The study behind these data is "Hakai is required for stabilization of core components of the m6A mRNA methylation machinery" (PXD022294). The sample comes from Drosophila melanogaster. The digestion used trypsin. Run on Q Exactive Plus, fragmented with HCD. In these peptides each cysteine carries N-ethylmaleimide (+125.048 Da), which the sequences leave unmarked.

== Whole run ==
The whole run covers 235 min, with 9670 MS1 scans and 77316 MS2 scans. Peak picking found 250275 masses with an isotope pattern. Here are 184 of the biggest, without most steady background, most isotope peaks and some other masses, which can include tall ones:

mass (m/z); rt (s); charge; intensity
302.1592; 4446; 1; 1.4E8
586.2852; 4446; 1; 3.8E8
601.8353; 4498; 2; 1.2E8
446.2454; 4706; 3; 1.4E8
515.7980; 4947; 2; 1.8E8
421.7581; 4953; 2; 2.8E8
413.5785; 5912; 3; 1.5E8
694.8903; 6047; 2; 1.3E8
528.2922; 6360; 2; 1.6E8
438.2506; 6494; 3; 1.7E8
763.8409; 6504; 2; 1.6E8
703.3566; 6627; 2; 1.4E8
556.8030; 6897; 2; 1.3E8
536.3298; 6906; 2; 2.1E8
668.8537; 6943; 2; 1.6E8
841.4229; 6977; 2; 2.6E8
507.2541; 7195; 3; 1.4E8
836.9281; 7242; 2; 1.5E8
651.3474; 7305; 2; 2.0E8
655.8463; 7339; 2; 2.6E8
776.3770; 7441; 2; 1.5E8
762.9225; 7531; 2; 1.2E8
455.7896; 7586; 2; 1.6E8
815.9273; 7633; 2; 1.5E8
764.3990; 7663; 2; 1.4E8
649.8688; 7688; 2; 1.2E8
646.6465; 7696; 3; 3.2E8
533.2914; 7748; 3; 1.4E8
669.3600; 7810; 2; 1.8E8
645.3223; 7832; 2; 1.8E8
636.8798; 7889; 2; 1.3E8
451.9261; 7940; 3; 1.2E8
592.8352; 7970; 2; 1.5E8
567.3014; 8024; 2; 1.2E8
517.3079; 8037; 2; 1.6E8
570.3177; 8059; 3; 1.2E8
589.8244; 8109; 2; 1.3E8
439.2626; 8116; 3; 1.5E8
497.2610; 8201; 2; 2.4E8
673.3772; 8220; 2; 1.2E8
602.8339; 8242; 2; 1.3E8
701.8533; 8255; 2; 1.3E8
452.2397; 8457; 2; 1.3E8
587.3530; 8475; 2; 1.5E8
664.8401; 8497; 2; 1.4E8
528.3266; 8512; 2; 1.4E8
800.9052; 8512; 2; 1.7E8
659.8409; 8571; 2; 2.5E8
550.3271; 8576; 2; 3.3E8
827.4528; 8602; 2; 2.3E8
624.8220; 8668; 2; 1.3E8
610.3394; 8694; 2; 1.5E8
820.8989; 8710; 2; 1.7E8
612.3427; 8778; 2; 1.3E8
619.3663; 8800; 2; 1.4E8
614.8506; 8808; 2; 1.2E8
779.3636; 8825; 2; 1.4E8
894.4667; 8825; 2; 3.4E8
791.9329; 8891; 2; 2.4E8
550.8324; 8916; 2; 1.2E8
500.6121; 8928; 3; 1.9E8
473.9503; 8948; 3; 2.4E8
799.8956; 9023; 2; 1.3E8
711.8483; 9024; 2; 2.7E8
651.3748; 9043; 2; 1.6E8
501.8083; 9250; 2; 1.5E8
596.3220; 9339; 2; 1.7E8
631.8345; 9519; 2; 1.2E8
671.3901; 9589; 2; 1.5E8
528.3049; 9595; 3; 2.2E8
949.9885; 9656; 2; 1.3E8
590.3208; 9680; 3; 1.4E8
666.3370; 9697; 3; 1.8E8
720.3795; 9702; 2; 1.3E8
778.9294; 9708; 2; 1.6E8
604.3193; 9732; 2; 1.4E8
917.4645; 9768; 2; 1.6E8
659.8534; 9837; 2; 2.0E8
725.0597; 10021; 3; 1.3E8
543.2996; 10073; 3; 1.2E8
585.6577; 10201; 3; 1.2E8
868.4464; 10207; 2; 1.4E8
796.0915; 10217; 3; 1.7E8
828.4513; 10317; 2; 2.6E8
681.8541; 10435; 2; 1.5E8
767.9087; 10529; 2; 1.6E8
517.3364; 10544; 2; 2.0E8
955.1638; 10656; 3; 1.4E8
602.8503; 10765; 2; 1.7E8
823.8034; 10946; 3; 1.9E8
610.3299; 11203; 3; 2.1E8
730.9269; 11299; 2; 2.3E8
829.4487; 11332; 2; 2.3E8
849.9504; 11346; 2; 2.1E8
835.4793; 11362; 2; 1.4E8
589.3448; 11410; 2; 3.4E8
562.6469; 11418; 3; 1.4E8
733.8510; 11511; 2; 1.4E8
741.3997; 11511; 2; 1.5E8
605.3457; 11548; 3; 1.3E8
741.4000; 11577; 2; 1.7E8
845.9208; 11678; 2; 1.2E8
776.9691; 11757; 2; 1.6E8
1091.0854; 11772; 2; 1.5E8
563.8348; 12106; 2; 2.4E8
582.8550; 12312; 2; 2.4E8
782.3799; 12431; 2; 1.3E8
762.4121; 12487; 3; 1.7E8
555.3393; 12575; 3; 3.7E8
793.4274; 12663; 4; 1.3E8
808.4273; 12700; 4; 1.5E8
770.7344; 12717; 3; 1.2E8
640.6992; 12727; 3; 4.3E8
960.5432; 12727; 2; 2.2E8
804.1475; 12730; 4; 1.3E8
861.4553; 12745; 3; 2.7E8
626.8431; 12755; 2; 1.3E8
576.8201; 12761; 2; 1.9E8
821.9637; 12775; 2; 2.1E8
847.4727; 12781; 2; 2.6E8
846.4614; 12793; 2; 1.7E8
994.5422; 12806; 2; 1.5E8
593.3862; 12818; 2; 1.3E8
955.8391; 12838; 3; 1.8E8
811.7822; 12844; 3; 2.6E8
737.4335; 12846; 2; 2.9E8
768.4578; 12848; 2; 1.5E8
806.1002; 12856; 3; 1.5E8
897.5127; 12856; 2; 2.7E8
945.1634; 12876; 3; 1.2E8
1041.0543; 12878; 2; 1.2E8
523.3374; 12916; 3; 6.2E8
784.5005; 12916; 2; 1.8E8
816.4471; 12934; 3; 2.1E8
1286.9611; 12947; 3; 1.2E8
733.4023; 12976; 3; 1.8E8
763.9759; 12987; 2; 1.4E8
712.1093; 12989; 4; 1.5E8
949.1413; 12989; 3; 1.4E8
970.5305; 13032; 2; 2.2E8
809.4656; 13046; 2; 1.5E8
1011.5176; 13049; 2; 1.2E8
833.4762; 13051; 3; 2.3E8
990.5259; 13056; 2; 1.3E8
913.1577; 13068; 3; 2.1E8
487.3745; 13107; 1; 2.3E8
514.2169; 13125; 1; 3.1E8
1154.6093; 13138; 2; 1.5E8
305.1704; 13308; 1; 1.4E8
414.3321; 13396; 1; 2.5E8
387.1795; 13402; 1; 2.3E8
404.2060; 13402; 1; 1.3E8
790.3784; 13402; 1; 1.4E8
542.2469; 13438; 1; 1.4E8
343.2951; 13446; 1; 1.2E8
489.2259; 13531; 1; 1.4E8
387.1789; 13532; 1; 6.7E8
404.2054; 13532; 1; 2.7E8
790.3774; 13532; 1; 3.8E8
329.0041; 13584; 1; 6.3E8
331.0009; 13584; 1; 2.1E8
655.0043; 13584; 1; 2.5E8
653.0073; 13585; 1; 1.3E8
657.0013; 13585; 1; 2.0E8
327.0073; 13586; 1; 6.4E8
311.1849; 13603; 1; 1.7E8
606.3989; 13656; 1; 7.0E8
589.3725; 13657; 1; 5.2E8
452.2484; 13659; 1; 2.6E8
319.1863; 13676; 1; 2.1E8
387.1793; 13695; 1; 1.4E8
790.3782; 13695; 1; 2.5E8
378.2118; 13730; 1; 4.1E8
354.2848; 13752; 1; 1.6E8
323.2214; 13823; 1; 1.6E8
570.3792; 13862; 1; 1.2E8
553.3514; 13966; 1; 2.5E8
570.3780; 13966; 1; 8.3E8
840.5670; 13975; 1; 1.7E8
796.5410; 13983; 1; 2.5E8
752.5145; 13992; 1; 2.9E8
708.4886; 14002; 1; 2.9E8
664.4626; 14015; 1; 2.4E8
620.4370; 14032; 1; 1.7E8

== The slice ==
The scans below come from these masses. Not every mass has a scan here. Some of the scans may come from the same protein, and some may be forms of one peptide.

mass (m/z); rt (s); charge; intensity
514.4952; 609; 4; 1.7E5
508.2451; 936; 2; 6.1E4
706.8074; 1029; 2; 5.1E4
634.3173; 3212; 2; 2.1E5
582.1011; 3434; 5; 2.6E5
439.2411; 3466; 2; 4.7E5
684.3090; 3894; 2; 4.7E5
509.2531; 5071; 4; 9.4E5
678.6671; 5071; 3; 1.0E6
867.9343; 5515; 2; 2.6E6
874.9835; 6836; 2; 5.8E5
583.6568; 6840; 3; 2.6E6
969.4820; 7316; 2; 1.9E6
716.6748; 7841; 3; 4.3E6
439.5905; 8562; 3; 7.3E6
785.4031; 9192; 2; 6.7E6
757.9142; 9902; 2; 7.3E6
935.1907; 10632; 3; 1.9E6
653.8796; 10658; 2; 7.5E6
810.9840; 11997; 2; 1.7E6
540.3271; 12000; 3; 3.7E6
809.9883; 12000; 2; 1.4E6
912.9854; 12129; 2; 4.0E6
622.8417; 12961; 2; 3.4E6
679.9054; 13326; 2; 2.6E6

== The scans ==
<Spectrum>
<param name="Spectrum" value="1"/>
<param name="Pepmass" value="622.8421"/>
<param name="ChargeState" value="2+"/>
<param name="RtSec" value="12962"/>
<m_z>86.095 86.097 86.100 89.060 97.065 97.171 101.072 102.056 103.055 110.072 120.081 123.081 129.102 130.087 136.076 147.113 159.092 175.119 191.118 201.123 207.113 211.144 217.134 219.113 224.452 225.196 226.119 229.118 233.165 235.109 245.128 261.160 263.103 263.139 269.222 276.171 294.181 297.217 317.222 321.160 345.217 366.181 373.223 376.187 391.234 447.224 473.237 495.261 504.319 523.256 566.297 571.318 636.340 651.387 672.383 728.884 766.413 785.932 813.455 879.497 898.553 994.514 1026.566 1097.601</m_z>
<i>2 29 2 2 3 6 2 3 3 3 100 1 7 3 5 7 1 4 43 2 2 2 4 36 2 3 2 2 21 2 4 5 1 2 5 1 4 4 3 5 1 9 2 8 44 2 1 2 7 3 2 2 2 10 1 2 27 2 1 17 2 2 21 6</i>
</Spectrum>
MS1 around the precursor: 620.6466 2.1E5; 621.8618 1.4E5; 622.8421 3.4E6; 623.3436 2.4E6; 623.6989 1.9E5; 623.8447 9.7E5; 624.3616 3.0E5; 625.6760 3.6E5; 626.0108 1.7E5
Peptide call: FAFIDFLPFK
Chance of being right: 0.99
Also possible: none found
Source protein: Uncharacterized protein, isoform A (NP_649372, Q9VNX0)
Ions assigned: F immonium 120.08; y3 391.23; a2 191.12; b2 219.11; L/I immonium 86.10; y6 766.41; y8 1026.57; internal-FI-28 233.17; y7 879.50; y5 651.39; b3 366.18; internal-FID 376.19; y4 504.32; y1-18 129.10; y1 147.11; y9 1097.60; internal-FI 261.16; internal-PF 245.13; y2 294.18; internal-PF-28 217.13; internal-FIDF 523.26; y1-17 130.09; y3-18 373.22; internal-AFID 447.22; internal-ID-28 201.12; internal-LP 211.14; internal-ID 229.12; internal-DF-28 235.11; internal-DF 263.10; internal-DFLP 473.24; y2-18 276.17

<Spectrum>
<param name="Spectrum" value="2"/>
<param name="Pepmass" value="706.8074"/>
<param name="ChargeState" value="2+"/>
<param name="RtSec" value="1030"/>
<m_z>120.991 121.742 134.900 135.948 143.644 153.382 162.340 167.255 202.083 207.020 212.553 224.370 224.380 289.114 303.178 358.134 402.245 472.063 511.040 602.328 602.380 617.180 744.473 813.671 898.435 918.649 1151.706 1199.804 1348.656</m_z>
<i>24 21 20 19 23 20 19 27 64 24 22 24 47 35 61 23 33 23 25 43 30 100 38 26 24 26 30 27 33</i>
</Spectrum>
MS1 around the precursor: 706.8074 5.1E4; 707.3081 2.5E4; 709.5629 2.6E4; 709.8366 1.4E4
Peptide call: NSSSSNSM[+15.9949]AEVQR
Chance of being right: 0.90
Also possible: none found
Source protein: Simjang, isoform E (simj, M9PF79)
Ions assigned: b2 202.08; y2 303.18; y5 602.33; b3 289.11; y3 402.25; b4-18 358.13

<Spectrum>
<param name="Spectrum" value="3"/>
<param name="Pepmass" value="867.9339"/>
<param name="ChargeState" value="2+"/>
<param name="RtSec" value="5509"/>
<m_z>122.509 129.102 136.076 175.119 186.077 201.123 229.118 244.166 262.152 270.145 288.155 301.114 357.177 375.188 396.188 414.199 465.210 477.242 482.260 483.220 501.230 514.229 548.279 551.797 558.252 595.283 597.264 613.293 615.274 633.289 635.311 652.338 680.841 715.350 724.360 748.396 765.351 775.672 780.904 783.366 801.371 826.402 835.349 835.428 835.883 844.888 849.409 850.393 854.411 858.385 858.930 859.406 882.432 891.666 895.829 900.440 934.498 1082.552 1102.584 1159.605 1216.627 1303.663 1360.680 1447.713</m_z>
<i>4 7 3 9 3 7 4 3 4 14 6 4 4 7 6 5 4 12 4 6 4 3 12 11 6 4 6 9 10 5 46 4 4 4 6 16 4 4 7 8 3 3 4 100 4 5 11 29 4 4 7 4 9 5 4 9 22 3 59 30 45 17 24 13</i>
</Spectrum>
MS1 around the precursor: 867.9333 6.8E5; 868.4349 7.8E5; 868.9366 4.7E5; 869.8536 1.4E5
Peptide call: SSLSGSGGPAVSISATNSR
Chance of being right: 0.99
Also possible: none found
Source protein: Simjang, isoform E (simj, M9PF79)
Ions assigned: y8 835.43; y11 1102.58; y6 635.31; y13 1216.63; y12 1159.61; y15 1360.68; y9 934.50; y14 1303.66; y7 748.40; b3-18 270.15; y16 1447.71; y5 548.28; y4 477.24; y11^2+ 551.80; b8-18 615.27; b11-18 882.43; y1 175.12; b11 900.44; b10-18 783.37; prec-18^2+ 858.93; internal-SL 201.12; b4 375.19; y17^2+ 780.90; b7-18 558.25; y16^2+ 724.36; b3 288.16; b8 633.29; b5-18 414.20; y15^2+ 680.84; y16-18^2+ 715.35; b6-18 501.23; y14^2+ 652.34; b4-18 357.18; y2 262.15; b13-18 1082.55; b10 801.37

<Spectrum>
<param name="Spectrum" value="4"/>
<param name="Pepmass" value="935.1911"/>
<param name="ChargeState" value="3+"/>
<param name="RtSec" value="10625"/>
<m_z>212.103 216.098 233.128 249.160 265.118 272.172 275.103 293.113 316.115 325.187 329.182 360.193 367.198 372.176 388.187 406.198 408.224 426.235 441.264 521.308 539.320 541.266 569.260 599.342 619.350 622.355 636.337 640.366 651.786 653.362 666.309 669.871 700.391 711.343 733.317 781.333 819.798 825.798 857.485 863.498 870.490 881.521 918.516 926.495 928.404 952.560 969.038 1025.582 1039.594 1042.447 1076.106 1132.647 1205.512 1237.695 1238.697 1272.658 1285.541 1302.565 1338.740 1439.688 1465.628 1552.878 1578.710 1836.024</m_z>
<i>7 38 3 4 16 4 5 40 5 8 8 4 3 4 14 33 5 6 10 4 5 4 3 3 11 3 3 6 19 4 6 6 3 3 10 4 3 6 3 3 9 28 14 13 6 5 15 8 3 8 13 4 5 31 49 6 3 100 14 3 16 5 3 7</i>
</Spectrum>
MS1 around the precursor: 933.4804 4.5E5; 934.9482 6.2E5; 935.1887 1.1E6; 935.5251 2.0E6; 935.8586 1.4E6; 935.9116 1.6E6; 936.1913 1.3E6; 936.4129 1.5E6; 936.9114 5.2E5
Peptide call: TNLPNLTITPSVTITPTSAPPSSLKPR
Chance of being right: 0.99
Also possible: none found
Source protein: Simjang, isoform E (simj, M9PF79)
Ions assigned: b2 216.10; y12 1237.70; y8 881.52; y19^2+ 969.04; y13 1338.74; y18^2+ 918.52; y21^2+ 1076.11; y12^2+ 619.35; y8^2+ 441.26; y20^2+ 1025.58; internal-NLP 325.19; b3 329.18; y18 1836.02; internal-PNLTIT 640.37; y24^3+ 825.80; b4 426.24; y13^2+ 669.87; b4-18 408.22; internal-PNLTI 539.32; y9 952.56; y15 1552.88; y22^2+ 1132.65; b6 653.36; y2 272.17; y25^3+ 863.50; y10 1039.59; internal-PSVTIT 599.34; b6-17 636.34

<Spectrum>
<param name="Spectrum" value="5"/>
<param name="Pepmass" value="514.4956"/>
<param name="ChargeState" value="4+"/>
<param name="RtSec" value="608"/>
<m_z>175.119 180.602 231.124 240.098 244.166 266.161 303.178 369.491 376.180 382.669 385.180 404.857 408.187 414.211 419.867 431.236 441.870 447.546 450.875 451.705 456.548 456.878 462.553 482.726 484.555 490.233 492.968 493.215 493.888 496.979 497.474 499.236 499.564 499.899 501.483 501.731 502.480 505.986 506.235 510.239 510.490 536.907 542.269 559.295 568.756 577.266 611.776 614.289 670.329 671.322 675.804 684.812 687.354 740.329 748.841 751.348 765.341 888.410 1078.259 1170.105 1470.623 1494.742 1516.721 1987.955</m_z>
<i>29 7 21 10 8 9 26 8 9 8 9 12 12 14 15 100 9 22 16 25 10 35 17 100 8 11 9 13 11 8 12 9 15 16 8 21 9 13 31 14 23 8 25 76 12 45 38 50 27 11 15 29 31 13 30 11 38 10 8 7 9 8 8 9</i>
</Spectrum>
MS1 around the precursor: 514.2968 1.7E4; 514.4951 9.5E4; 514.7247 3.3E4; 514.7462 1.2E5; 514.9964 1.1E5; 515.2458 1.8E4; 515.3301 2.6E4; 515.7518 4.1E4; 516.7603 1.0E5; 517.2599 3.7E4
Peptide call: NDRLDHHHQSQQQQQR
Chance of being right: 0.99
Also possible: none found
Source protein: Simjang, isoform E (simj, M9PF79)
Ions assigned: y3 431.24; y4 559.30; b5 614.29; b9^2+ 577.27; b10-18^2+ 611.78; b11^3+ 456.88; y5 687.35; b12^2+ 748.84; b11^2+ 684.81; y1 175.12; y5-17 670.33; y2 303.18; y4-17 542.27; prec-17^4+ iso1 510.49; b12^3+ iso1 499.90; b12^3+ 499.56; b11-18^2+ 675.80; prec-17^4+ 510.24; y3-17 414.21; b12-17^2+ 740.33; b9-17^2+ 568.76; b6 751.35; b7 888.41; b6^2+ 376.18; b9^3+ 385.18

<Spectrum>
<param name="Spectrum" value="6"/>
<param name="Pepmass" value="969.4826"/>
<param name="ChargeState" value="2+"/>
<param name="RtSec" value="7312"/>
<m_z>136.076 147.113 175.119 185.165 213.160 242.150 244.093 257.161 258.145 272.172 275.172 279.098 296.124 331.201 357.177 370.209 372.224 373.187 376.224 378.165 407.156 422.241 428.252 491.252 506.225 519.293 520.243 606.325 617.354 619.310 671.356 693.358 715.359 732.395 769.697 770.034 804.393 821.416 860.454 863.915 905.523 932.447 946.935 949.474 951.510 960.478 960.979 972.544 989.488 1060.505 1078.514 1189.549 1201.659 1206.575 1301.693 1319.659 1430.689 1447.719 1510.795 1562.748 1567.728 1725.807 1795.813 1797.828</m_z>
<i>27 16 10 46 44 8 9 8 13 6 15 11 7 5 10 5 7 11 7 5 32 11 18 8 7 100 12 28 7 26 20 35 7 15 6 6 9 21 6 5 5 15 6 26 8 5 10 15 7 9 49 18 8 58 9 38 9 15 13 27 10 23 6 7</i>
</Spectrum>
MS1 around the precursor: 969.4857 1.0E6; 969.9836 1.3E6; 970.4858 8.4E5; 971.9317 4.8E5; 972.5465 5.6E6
Peptide call: IVYDQLQEQQSSPFQK
Chance of being right: 0.99
Also possible: none found
Source protein: Uncharacterized protein, isoform A (NP_649372, Q9VNX0)
Ions assigned: y4 519.29; y10 1206.58; y9 1078.51; a2 185.17; b2 213.16; y11 1319.66; y6 693.36; internal-YDQ 407.16; y5 606.33; Y immonium 136.08; y13 1562.75; b5 619.31; y8 949.47; y14 1725.81; y7 821.42; y10-17 1189.55; y1 147.11; y8-17 932.45; y12 1447.72; y2 275.17; b6 732.40; y2-17 258.15; internal-YDQL 520.24; internal-PFQ 373.19; y3 422.24; internal-YD 279.10; internal-DQL 357.18; prec-17^2+ 960.98; internal-DQ 244.09; y12-17 1430.69; y7-17 804.39; y9-18 1060.51; internal-QL 242.15; y2-18 257.16; b4 491.25; b3 376.22; b8 989.49; internal-VYDQ 506.23; b7 860.45; internal-QLQ 370.21; internal-VYD 378.17; prec-18^2+ 960.48

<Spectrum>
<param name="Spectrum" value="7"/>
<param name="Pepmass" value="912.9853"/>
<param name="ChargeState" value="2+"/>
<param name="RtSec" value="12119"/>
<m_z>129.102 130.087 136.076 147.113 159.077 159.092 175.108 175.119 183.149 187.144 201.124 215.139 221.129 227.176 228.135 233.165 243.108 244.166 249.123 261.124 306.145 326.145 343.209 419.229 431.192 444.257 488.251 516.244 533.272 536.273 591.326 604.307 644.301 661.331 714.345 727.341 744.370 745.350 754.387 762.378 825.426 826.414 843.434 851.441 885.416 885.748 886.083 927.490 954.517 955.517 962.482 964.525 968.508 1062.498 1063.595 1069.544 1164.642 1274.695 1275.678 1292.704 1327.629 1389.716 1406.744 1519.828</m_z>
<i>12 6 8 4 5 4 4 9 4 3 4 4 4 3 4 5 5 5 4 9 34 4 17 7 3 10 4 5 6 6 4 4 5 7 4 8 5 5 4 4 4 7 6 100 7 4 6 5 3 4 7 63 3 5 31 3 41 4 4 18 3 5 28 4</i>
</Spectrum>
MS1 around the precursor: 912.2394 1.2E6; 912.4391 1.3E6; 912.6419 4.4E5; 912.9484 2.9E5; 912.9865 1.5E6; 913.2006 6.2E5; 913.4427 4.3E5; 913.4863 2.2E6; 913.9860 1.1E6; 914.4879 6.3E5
Peptide call: SAFLNQTVLPYFTPAR
Chance of being right: 0.99
Also possible: none found
Source protein: Uncharacterized protein, isoform A (NP_649372, Q9VNX0)
Ions assigned: y7 851.44; y8 964.53; y10 1164.64; b3 306.15; y9 1063.60; y12 1406.74; y11 1292.70; y3 343.21; y4 444.26; internal-PY 261.12; y1 175.12; Y immonium 136.08; b4 419.23; b6 661.33; b5 533.27; b8-18 843.43; y12-17 1389.72; b7-18 744.37; b6-17 644.30; b7-17 745.35; b5-17 516.24; b2 159.08; internal-NQ 243.11; y6 754.39; internal-FT 249.12; internal-LN 228.14; y11-17 1275.68; internal-TV 201.12; y11-18 1274.70; y5 591.33; y13 1519.83; internal-FT-28 221.13; b7 762.38

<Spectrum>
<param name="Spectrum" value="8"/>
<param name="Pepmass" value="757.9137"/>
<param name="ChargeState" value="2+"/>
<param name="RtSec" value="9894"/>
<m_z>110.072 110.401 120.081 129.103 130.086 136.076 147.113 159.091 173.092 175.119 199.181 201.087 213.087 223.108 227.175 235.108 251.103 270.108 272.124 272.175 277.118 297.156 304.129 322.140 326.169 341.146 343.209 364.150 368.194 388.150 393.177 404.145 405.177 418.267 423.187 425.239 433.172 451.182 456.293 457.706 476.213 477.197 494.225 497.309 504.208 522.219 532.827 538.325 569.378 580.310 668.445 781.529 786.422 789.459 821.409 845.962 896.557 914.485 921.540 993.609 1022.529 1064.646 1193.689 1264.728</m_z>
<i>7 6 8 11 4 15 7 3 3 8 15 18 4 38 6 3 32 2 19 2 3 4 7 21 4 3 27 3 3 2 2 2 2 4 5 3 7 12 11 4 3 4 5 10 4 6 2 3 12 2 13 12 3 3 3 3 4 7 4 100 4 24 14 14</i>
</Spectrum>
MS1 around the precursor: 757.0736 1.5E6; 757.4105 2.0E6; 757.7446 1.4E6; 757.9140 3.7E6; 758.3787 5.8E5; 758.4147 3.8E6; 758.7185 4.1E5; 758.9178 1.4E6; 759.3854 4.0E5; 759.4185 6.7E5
Peptide call: SYAEAPDIVLLPAR
Chance of being right: 0.99
Also possible: none found
Source protein: Simjang, isoform E (simj, M9PF79)
Ions assigned: y9 993.61; a2 223.11; b2 251.10; y3 343.21; y10 1064.65; b3 322.14; internal-AEA 272.12; internal-AE 201.09; internal-LL-28 199.18; Y immonium 136.08; y12 1264.73; y11 1193.69; y6 668.45; y7 781.53; b4 451.18; y5 569.38; y4 456.29; y9^2+ 497.31; y1 175.12; b4-18 433.17; b3-18 304.13; internal-LL 227.18; b5 522.22; a4 423.19; a5 494.23; internal-PD 213.09; b5-18 504.21; internal-PDI 326.17; y8 896.56; internal-PDIV 425.24; internal-YA 235.11; internal-AE-28 173.09; internal-PDIVL 538.33; internal-YAE 364.15; y10^2+ 532.83

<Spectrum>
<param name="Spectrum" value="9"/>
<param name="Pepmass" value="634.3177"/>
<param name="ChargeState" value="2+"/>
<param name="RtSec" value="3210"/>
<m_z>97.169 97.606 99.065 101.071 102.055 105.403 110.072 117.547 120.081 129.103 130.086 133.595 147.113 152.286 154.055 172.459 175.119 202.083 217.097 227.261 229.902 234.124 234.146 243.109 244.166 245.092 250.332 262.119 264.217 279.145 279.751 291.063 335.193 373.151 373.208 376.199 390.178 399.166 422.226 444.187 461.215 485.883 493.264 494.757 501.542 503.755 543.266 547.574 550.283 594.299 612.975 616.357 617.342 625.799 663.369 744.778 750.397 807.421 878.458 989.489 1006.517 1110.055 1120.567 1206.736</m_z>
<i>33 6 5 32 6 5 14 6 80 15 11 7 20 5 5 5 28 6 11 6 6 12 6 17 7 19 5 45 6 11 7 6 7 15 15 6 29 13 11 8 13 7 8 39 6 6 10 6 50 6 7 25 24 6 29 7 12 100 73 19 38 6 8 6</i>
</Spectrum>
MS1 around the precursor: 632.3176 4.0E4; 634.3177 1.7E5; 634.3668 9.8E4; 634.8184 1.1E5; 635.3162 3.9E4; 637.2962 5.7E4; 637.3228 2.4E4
Peptide call: FNQAGSLGASTSK
Chance of being right: 0.99
Also possible: none found
Source protein: Peroxisomal biogenesis factor 3 (Pex3, Q9VUL8)
Ions assigned: y9 807.42; F immonium 120.08; y10 878.46; y6 550.28; b2 262.12; y11-18^2+ 494.76; y11 1006.52; Q immonium 101.07; y7 663.37; b3 390.18; y1 147.11; b2-17 245.09; y11-17 989.49; internal-NQ 243.11; b3-17 373.15; y1-18 129.10; b4 461.22; a2 234.12; y8 750.40; y4 422.23; y1-17 130.09; y5 493.26; y12 1120.57; b4-17 444.19; y3 335.19; y2 234.15; prec-17^2+ 625.80

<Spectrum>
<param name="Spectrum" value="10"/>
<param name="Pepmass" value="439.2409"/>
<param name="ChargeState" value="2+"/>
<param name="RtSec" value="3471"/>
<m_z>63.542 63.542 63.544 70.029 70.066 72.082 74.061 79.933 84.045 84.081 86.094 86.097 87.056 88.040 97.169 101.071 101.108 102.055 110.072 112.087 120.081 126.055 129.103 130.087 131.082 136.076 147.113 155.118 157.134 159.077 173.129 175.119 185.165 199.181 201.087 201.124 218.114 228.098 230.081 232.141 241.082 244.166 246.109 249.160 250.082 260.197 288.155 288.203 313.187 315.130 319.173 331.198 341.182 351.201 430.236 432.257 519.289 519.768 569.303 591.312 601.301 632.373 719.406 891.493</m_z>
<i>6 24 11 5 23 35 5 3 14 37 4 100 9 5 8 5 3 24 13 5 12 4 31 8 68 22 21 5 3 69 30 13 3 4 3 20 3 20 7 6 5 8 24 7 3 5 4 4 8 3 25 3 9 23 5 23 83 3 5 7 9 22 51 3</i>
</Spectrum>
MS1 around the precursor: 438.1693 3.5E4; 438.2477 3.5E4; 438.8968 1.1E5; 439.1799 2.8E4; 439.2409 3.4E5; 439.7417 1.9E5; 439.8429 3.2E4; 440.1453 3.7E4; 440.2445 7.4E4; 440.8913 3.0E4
Peptide call: SASLSISGR
Chance of being right: 0.99
Also possible: none found
Source protein: Uncharacterized protein, isoform A (NP_649372, Q9VNX0)
Ions assigned: L/I immonium 86.10; y5 519.29; b2 159.08; a2 131.08; y7 719.41; internal-SL-28 173.13; y3 319.17; b3 246.11; y4 432.26; y7-18^2+ 351.20; y6 632.37; b3-18 228.10; internal-SL 201.12; y1 175.12; b4-18 341.18; y2 232.14; prec-18^2+ 430.24; R-17 immonium 112.09; internal-SLS 288.16; a3 218.11

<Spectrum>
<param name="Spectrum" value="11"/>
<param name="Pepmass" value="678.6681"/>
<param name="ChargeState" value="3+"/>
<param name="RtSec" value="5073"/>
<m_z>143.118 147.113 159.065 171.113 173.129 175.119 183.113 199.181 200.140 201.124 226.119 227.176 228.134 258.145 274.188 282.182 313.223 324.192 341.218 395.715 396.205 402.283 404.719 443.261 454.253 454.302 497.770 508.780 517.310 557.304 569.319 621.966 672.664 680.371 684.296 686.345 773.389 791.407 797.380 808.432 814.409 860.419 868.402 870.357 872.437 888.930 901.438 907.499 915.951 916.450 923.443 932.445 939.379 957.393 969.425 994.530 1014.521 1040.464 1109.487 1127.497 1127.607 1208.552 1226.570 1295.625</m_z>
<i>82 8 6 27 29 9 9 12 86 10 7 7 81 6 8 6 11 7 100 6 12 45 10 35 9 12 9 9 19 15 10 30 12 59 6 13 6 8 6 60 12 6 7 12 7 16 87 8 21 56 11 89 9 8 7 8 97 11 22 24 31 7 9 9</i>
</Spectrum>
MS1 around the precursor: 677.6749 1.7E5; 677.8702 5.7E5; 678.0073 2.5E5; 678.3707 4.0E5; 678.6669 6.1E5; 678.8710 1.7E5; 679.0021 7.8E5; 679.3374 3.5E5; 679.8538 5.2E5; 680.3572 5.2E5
Peptide call: GISGSSHLDDASVQYDVRK
Chance of being right: 0.99
Also possible: none found
Source protein: Uncharacterized protein, isoform A (NP_649372, Q9VNX0)
Ions assigned: y17^2+ 932.45; a2 143.12; y6 808.43; y5 680.37; y3 402.28; y17^3+ 621.97; internal-IS-28 173.13; b2 171.11; b12 1127.50; b12-18 1109.49; y4 517.31; y16^2+ 888.93; prec-18^3+ 672.66; y6-17^2+ 396.21; y17-18^2+ 923.44; b11 1040.46; y6^2+ 404.72; internal-IS 201.12; y8^2+ 497.77; y7^2+ 454.25; y11 1295.63; b13 1226.57; internal-IS-18 183.11; y7 907.50; y8 994.53; y6-17 791.41; y1 147.11; b13-18 1208.55; b10 969.43; y15^2+ 860.42; b3 258.15; y6-18^2+ 395.72; y13^2+ 773.39
Apparently also in the isolation window: NLIISQENPQAK (2+, m/z 677.87): b2 228.13; b3 341.22; y4 443.26; b4 454.30; y5 557.30; y6 686.35; y7 814.41; y8 901.44; y9 1014.52; y10 1127.61

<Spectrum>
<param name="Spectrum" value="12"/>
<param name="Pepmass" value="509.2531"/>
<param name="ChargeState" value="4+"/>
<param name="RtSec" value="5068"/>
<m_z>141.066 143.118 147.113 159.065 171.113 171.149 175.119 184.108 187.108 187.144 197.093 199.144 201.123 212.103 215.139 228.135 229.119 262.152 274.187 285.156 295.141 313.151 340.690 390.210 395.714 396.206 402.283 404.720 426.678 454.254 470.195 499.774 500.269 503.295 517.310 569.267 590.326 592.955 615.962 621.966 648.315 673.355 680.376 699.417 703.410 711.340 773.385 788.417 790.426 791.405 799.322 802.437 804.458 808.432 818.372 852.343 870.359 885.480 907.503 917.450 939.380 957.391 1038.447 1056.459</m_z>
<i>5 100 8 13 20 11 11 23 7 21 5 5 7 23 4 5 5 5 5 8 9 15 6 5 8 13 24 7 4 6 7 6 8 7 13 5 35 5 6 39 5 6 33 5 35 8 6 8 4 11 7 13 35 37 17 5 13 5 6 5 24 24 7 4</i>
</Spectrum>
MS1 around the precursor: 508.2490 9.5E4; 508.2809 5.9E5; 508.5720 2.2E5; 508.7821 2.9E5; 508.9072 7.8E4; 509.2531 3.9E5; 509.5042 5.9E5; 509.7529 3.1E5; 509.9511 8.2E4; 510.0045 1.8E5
Same neutral mass as scan 11, in a different charge state and at about the same time. Shared peaks include that scan's y4, y5, y6, y6^2+, y7, y7^2+, y13^2+ and y17^3+.
Peptide call: GISGSSHLDDASVQYDVRK
Chance of being right: 0.99
Also possible: none found
Source protein: Uncharacterized protein, isoform A (NP_649372, Q9VNX0)
Ions assigned: a2 143.12; y17^3+ 621.97; y6 808.43; y5 680.38; y3 402.28; b2 171.11; y4 517.31; y6-17^2+ 396.21; y6-17 791.41; y1 147.11; y6-18^2+ 395.71; internal-SV 187.11; internal-IS 201.12; y6^2+ 404.72; y7 907.50; y13^2+ 773.39; y5^2+ 340.69; y7^2+ 454.25; y16^3+ 592.96; internal-LD 229.12; y11^2+ 648.32; internal-VQ 228.14; y6-18 790.43

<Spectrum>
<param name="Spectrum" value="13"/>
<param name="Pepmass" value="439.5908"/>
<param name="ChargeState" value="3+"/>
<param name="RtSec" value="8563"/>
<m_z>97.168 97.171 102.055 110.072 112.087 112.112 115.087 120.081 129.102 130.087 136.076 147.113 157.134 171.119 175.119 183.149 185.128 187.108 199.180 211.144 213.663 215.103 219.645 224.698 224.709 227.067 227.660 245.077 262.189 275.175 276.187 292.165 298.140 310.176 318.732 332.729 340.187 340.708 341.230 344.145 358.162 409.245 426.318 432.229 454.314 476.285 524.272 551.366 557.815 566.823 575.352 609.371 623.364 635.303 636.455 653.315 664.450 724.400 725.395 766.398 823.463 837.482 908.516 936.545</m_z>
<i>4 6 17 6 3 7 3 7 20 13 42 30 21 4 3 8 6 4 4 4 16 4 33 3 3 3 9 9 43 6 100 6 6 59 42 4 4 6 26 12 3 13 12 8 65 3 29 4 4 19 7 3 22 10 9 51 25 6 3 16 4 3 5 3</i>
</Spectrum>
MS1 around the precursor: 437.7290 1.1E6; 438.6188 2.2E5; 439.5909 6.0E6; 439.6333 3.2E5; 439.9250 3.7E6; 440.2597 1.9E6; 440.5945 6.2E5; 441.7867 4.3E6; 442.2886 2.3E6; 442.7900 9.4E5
Peptide call: no confident match

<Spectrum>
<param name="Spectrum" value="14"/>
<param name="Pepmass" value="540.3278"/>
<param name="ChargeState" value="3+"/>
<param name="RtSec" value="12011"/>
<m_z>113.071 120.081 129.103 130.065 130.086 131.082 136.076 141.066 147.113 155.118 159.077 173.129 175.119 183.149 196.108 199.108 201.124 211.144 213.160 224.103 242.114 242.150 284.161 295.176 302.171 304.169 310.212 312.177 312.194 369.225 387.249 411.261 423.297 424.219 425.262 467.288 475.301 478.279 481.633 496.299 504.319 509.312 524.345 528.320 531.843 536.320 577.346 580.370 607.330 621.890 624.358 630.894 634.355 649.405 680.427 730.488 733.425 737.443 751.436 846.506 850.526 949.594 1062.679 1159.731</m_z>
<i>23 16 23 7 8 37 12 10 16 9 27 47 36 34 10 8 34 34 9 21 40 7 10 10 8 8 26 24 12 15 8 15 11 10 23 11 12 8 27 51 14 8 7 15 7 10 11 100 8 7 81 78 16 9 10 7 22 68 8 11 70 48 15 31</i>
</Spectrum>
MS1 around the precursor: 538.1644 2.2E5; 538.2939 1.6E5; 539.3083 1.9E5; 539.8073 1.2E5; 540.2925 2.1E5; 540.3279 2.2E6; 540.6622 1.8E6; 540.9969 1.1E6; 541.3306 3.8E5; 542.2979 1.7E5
Peptide call: GTTVTPIVLLQALHR
Chance of being right: 0.99
Also possible: none found
Source protein: Ubiquitin carboxyl-terminal hydrolase (Usp14, Q9VKZ8)
Ions assigned: y10^2+ 580.37; y5 624.36; y11^2+ 630.89; y7 850.53; y6 737.44; y4 496.30; y8 949.59; internal-TV-28 173.13; b3-18 242.11; a2 131.08; y1 175.12; internal-PI-28 183.15; internal-TV 201.12; internal-PI 211.14; y10 1159.73; b2 159.08; internal-PIV 310.21; y2 312.18; y3 425.26; y6^2+ 369.23; y9 1062.68; internal-VTPI 411.26; internal-TPI 312.19; y8^2+ 475.30; internal-PIVL 423.30; b2-18 141.07; internal-TTV-18 284.16; y12^2+ 680.43; internal-IV 213.16; internal-TTV 302.17; y5-17^2+ 304.17; internal-TP 199.11; y5-17 607.33; b8-18 751.44; internal-LQ 242.15; y9^2+ 531.84; y11-18^2+ 621.89

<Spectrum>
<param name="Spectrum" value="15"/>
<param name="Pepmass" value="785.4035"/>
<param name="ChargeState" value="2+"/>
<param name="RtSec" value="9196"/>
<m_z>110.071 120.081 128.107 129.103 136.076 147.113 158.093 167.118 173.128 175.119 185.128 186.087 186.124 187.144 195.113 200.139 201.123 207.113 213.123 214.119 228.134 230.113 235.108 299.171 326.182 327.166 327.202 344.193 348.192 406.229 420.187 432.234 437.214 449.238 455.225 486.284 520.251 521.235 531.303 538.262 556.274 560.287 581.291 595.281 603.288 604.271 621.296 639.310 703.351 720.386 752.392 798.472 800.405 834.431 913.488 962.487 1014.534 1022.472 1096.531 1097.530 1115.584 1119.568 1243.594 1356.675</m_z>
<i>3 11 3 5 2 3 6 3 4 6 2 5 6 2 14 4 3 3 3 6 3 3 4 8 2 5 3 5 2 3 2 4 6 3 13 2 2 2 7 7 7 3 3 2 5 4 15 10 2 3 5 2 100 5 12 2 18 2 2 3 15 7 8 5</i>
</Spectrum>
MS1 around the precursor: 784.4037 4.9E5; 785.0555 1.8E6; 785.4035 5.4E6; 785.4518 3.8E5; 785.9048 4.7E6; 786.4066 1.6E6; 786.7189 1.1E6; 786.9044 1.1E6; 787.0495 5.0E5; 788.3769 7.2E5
Peptide call: NVLFDDSTVIYQR
Chance of being right: 0.40
Also possible: none found
Source protein: Uncharacterized protein, isoform A (NP_649372, Q9VNX0), if the peptide is right
Ions assigned: F immonium 120.08; y10 1243.59; y1 175.12; a2 186.12; b2 214.12; y1-17 158.09; y11 1356.68; b3 327.20; y9 iso1 1097.53; y9 1096.53; Y immonium 136.08

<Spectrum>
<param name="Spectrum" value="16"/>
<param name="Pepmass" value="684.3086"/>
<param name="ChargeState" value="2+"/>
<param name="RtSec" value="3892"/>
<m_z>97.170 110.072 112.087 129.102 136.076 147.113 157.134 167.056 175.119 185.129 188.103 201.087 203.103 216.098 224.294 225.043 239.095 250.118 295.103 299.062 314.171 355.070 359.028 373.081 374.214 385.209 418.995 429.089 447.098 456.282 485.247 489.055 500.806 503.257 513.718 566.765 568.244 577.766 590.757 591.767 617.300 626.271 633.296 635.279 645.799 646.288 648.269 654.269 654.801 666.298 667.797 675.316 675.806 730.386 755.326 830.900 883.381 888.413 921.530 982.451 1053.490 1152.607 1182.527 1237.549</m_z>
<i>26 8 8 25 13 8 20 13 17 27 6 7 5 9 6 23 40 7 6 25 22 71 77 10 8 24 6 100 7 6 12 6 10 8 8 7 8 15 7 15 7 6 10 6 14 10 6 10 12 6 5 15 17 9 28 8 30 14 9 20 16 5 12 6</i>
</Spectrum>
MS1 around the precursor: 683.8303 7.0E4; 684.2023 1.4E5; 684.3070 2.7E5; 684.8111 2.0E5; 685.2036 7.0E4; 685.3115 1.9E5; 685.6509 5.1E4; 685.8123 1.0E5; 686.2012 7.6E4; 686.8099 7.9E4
Peptide call: unassigned

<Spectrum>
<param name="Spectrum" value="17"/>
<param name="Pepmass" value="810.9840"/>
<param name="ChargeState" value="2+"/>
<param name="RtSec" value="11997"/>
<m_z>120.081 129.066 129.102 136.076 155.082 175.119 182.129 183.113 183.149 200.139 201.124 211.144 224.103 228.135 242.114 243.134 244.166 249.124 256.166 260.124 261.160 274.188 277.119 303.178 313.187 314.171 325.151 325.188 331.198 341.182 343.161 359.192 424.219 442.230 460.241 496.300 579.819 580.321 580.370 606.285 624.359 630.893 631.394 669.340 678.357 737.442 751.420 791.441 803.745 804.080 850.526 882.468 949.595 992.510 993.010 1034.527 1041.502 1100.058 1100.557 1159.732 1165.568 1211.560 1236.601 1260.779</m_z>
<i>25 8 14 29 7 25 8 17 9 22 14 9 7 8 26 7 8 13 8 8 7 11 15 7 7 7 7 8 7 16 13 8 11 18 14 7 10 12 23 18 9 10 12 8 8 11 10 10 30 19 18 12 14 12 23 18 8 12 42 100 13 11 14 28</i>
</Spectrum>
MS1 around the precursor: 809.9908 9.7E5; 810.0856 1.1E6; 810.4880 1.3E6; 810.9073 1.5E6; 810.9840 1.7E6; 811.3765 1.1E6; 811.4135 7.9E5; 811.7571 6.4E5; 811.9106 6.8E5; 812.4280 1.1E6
Peptide call: GTTVTPIVLLQALHR via the M+2 peak
Chance of being right: 0.90
Also possible: none found
Source protein: Ubiquitin carboxyl-terminal hydrolase (Usp14, Q9VKZ8)
Ions assigned: y10 1159.73; y11 1260.78; b3-18 242.11; y1 175.12; y10^2+ 580.37; b5-18 442.23; y7 850.53; b4-18 341.18; y8 949.60; b5 460.24; y11^2+ iso1 631.39; y6 737.44; y11^2+ 630.89; y5 624.36; b3 260.12; b4 359.19; internal-LQA 313.19; y4 496.30; a4 331.20

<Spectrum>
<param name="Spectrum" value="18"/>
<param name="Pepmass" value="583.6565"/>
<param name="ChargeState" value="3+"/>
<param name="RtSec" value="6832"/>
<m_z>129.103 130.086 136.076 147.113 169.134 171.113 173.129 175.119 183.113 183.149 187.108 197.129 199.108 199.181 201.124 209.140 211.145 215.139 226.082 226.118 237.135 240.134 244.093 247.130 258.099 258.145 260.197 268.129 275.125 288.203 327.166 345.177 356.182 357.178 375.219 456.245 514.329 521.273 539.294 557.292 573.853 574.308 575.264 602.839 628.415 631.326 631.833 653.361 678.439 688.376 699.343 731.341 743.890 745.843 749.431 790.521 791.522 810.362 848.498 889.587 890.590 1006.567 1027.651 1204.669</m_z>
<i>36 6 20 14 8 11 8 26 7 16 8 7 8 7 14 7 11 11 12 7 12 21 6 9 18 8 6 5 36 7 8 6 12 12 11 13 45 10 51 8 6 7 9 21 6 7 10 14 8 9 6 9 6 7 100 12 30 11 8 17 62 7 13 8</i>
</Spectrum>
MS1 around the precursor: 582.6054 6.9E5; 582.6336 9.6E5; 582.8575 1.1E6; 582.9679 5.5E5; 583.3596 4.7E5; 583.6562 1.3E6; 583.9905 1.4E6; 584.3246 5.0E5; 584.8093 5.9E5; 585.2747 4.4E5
Peptide call: GSLSVTPTSAVPLPAHSK
Chance of being right: 0.99
Also possible: none found
Source protein: Simjang, isoform E (simj, M9PF79)
Ions assigned: y7 749.43; y5 539.29; y1-18 129.10; b3-18 240.13; y12^2+ 602.84; y13^2+ 653.36; y1 147.11; internal-PTSAV 456.25; internal-PTSA 357.18; y7^2+ 375.22; y8 848.50; b3 258.15; b4-18 327.17; y12 1204.67; y10 1006.57; b4 345.18; y1-17 130.09

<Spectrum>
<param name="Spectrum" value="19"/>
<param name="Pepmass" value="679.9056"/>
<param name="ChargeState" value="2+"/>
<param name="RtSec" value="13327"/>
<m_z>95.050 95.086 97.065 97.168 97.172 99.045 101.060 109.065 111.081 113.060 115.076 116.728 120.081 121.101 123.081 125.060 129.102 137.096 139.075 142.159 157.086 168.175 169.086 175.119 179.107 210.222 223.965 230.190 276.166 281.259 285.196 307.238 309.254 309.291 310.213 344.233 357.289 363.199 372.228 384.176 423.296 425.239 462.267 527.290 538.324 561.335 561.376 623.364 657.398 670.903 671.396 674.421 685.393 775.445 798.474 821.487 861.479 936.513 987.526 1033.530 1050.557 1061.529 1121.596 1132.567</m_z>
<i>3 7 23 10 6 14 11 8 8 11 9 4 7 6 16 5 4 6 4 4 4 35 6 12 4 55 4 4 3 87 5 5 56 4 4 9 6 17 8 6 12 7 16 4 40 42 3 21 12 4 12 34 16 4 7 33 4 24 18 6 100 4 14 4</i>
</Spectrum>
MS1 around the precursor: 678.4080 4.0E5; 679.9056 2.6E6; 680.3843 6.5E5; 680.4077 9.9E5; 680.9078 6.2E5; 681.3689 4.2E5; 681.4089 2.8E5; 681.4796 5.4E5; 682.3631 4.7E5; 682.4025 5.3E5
Peptide call: no confident match

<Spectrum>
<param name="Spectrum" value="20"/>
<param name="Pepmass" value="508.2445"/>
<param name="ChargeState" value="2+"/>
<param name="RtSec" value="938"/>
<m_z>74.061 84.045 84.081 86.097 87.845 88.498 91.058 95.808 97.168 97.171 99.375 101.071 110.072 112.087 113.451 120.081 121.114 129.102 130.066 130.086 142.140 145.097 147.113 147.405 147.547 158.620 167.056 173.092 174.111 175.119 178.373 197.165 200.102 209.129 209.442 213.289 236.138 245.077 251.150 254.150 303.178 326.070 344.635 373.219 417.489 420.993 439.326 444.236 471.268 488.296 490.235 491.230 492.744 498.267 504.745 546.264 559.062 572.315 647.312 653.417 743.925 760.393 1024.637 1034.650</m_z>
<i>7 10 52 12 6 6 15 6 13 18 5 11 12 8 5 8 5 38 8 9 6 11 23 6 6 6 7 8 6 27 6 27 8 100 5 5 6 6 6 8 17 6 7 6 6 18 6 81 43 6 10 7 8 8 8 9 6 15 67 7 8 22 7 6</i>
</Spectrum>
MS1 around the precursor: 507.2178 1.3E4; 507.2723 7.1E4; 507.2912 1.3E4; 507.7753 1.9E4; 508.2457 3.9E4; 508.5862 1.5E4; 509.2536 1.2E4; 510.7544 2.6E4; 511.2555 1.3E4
Peptide call: EDAQTPAQR
Chance of being right: 0.75
Also possible: none found
Source protein: Simjang, isoform E (simj, M9PF79), if the peptide is right
Ions assigned: y4 471.27; y1 175.12; y2 303.18; y5 572.32; Q immonium 101.07; E-18 immonium 84.05; R-17 immonium 112.09; T immonium 74.06; b2 245.08; y4^2+ 236.14

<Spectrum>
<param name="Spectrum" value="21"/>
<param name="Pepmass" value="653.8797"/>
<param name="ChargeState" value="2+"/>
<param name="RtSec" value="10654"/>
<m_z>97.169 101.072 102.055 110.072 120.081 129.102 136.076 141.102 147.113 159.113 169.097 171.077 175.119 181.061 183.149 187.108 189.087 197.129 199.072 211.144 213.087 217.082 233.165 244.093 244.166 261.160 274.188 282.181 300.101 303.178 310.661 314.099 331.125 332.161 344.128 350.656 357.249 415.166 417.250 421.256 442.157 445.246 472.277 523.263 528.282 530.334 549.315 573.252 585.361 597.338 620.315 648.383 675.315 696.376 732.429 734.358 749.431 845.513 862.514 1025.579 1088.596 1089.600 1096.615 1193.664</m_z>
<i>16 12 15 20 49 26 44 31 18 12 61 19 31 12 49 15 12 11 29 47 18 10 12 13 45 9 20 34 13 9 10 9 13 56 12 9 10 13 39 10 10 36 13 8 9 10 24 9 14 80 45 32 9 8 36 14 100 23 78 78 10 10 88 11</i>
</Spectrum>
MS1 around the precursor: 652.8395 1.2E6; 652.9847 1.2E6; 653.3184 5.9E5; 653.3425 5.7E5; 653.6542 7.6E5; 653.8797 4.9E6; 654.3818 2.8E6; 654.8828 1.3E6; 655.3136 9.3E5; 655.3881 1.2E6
Peptide call: LPAYLTVQFVR
Chance of being right: 0.99
Also possible: none found
Source protein: Ubiquitin carboxyl-terminal hydrolase (Usp14, Q9VKZ8)
Ions assigned: y6 749.43; y9 1096.62; y10^2+ 597.34; y7 862.51; y8 1025.58; internal-PA 169.10; internal-PAY 332.16; a2 183.15; F immonium 120.08; b2 211.14; Y immonium 136.08; a4 417.25; b4 445.25; b3 282.18; y5 648.38; y1 175.12; internal-PA-28 141.10; y4 549.32; y2 274.19; Q immonium 101.07; y10 1193.66; y3 421.26

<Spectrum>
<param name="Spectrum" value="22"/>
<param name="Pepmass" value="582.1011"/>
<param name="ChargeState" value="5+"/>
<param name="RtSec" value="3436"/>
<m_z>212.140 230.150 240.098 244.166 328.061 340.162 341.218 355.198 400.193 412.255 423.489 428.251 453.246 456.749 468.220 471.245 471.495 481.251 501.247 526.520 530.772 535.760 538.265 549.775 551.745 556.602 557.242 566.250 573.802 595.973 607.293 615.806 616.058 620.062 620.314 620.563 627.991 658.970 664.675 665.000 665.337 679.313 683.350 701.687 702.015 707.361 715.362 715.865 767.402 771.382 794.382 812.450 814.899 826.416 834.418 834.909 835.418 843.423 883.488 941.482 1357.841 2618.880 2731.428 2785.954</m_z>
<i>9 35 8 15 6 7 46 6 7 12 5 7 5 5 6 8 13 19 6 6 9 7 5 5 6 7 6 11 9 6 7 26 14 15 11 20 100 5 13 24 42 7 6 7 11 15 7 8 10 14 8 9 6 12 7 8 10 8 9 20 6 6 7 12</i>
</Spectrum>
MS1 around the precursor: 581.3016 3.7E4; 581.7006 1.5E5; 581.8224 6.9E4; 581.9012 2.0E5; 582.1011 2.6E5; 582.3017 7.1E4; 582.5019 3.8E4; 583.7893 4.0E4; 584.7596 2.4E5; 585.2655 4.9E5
Peptide call: no reliable match

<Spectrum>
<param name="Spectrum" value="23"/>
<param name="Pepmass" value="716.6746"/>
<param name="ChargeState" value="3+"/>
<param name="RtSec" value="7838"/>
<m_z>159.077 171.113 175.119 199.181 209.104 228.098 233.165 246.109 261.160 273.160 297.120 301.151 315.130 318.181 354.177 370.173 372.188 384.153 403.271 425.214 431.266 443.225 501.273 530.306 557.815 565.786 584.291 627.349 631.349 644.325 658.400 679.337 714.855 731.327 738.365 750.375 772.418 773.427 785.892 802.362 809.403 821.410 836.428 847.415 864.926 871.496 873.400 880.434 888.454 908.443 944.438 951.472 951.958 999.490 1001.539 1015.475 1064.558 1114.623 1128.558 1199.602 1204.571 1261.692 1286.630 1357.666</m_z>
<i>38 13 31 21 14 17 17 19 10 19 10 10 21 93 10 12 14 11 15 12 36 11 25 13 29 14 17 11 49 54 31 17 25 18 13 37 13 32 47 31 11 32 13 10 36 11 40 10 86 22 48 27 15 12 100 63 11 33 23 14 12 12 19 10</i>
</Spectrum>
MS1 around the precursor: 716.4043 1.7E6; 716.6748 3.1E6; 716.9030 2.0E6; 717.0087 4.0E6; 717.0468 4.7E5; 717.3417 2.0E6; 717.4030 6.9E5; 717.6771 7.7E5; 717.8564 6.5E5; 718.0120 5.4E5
Peptide call: TGSSSSAAAAASAIAAAAM[+15.9949]SGQHR
Chance of being right: 0.99
Also possible: none found
Source protein: Simjang, isoform E (simj, M9PF79)
Ions assigned: y10 1015.48; y9 944.44; y17^2+ 785.89; y8 873.40; b2 159.08; y16^2+ 750.38; y19^2+ 864.93; y18^2+ 821.41; y7 802.36; y1 175.12; y10-64 951.47; y15^2+ 714.86; y11 1128.56; y20^2+ 908.44; b4-18 315.13; b3 246.11; y13 1286.63; y6 731.33; y14^2+ 679.34; y5 584.29; b3-18 228.10; y21^2+ 951.96; y12 1199.60; y7-64 738.37; b15 1204.57; y8-64 809.40; y11-64 1064.56; internal-SAAA 301.15; y14 1357.67; y9-64 880.43
Apparently also in the isolation window: GLFIIDDKQNLR (2+, m/z 716.40): b2 171.11; b3 318.18; b4 431.27; y4 530.31; y5 658.40; y6 773.43; y7 888.45; y8 1001.54; y9 1114.62; y10 1261.69

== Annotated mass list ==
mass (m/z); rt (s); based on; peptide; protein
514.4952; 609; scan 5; NDRLDHHHQSQQQQQR; simj
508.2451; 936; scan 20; EDAQTPAQR (uncertain); simj, if the peptide is right
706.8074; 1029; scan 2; NSSSSNSM[+15.9949]AEVQR; simj
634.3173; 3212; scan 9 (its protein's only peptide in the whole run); FNQAGSLGASTSK; Pex3 (rests on one peptide)
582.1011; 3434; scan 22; unlabelled; -
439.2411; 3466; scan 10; SASLSISGR; Uncharacterized protein, isoform A (Q9VNX0)
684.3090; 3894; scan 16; unlabelled; -
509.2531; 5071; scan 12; GISGSSHLDDASVQYDVRK; Uncharacterized protein, isoform A (Q9VNX0)
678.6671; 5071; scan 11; GISGSSHLDDASVQYDVRK; Uncharacterized protein, isoform A (Q9VNX0)
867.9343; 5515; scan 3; SSLSGSGGPAVSISATNSR; simj
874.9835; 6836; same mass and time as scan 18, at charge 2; GSLSVTPTSAVPLPAHSK; simj
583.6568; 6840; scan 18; GSLSVTPTSAVPLPAHSK; simj
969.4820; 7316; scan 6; IVYDQLQEQQSSPFQK; Uncharacterized protein, isoform A (Q9VNX0)
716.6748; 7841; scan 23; TGSSSSAAAAASAIAAAAM[+15.9949]SGQHR; simj
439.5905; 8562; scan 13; unlabelled; -
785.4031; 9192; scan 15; NVLFDDSTVIYQR (only a guess); Uncharacterized protein, isoform A (Q9VNX0), if the peptide is right
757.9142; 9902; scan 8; SYAEAPDIVLLPAR; simj
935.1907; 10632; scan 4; TNLPNLTITPSVTITPTSAPPSSLKPR; simj
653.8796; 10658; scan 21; LPAYLTVQFVR; Usp14
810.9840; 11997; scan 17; GTTVTPIVLLQALHR via the M+2 peak; Usp14
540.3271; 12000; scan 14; GTTVTPIVLLQALHR; Usp14
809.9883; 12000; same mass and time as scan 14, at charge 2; GTTVTPIVLLQALHR; Usp14
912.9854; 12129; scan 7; SAFLNQTVLPYFTPAR; Uncharacterized protein, isoform A (Q9VNX0)
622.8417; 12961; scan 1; FAFIDFLPFK; Uncharacterized protein, isoform A (Q9VNX0)
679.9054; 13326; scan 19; unlabelled; -

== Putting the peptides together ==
- Scans 1, 6, 7, 10, 11 and 12: 5 peptides of Uncharacterized protein, isoform A (NP_649372, Q9VNX0). These scans cover residues 232-241, 424-442, 837-852, 1134-1142 and 1146-1161 of its 1536 residues. Scan 15 may belong here too.
- Scans 2, 3, 4, 5, 8, 18 and 23: 7 peptides of Simjang, isoform E (simj, M9PF79). These scans cover residues 140-153, 248-265, 269-311, 354-380, 695-710 and 894-906 of its 937 residues. Scan 20 may belong here too.
- Scans 14, 17 and 21: 2 peptides of Ubiquitin carboxyl-terminal hydrolase (Usp14, Q9VKZ8). These scans cover residues 163-177 and 307-317 of its 475 residues.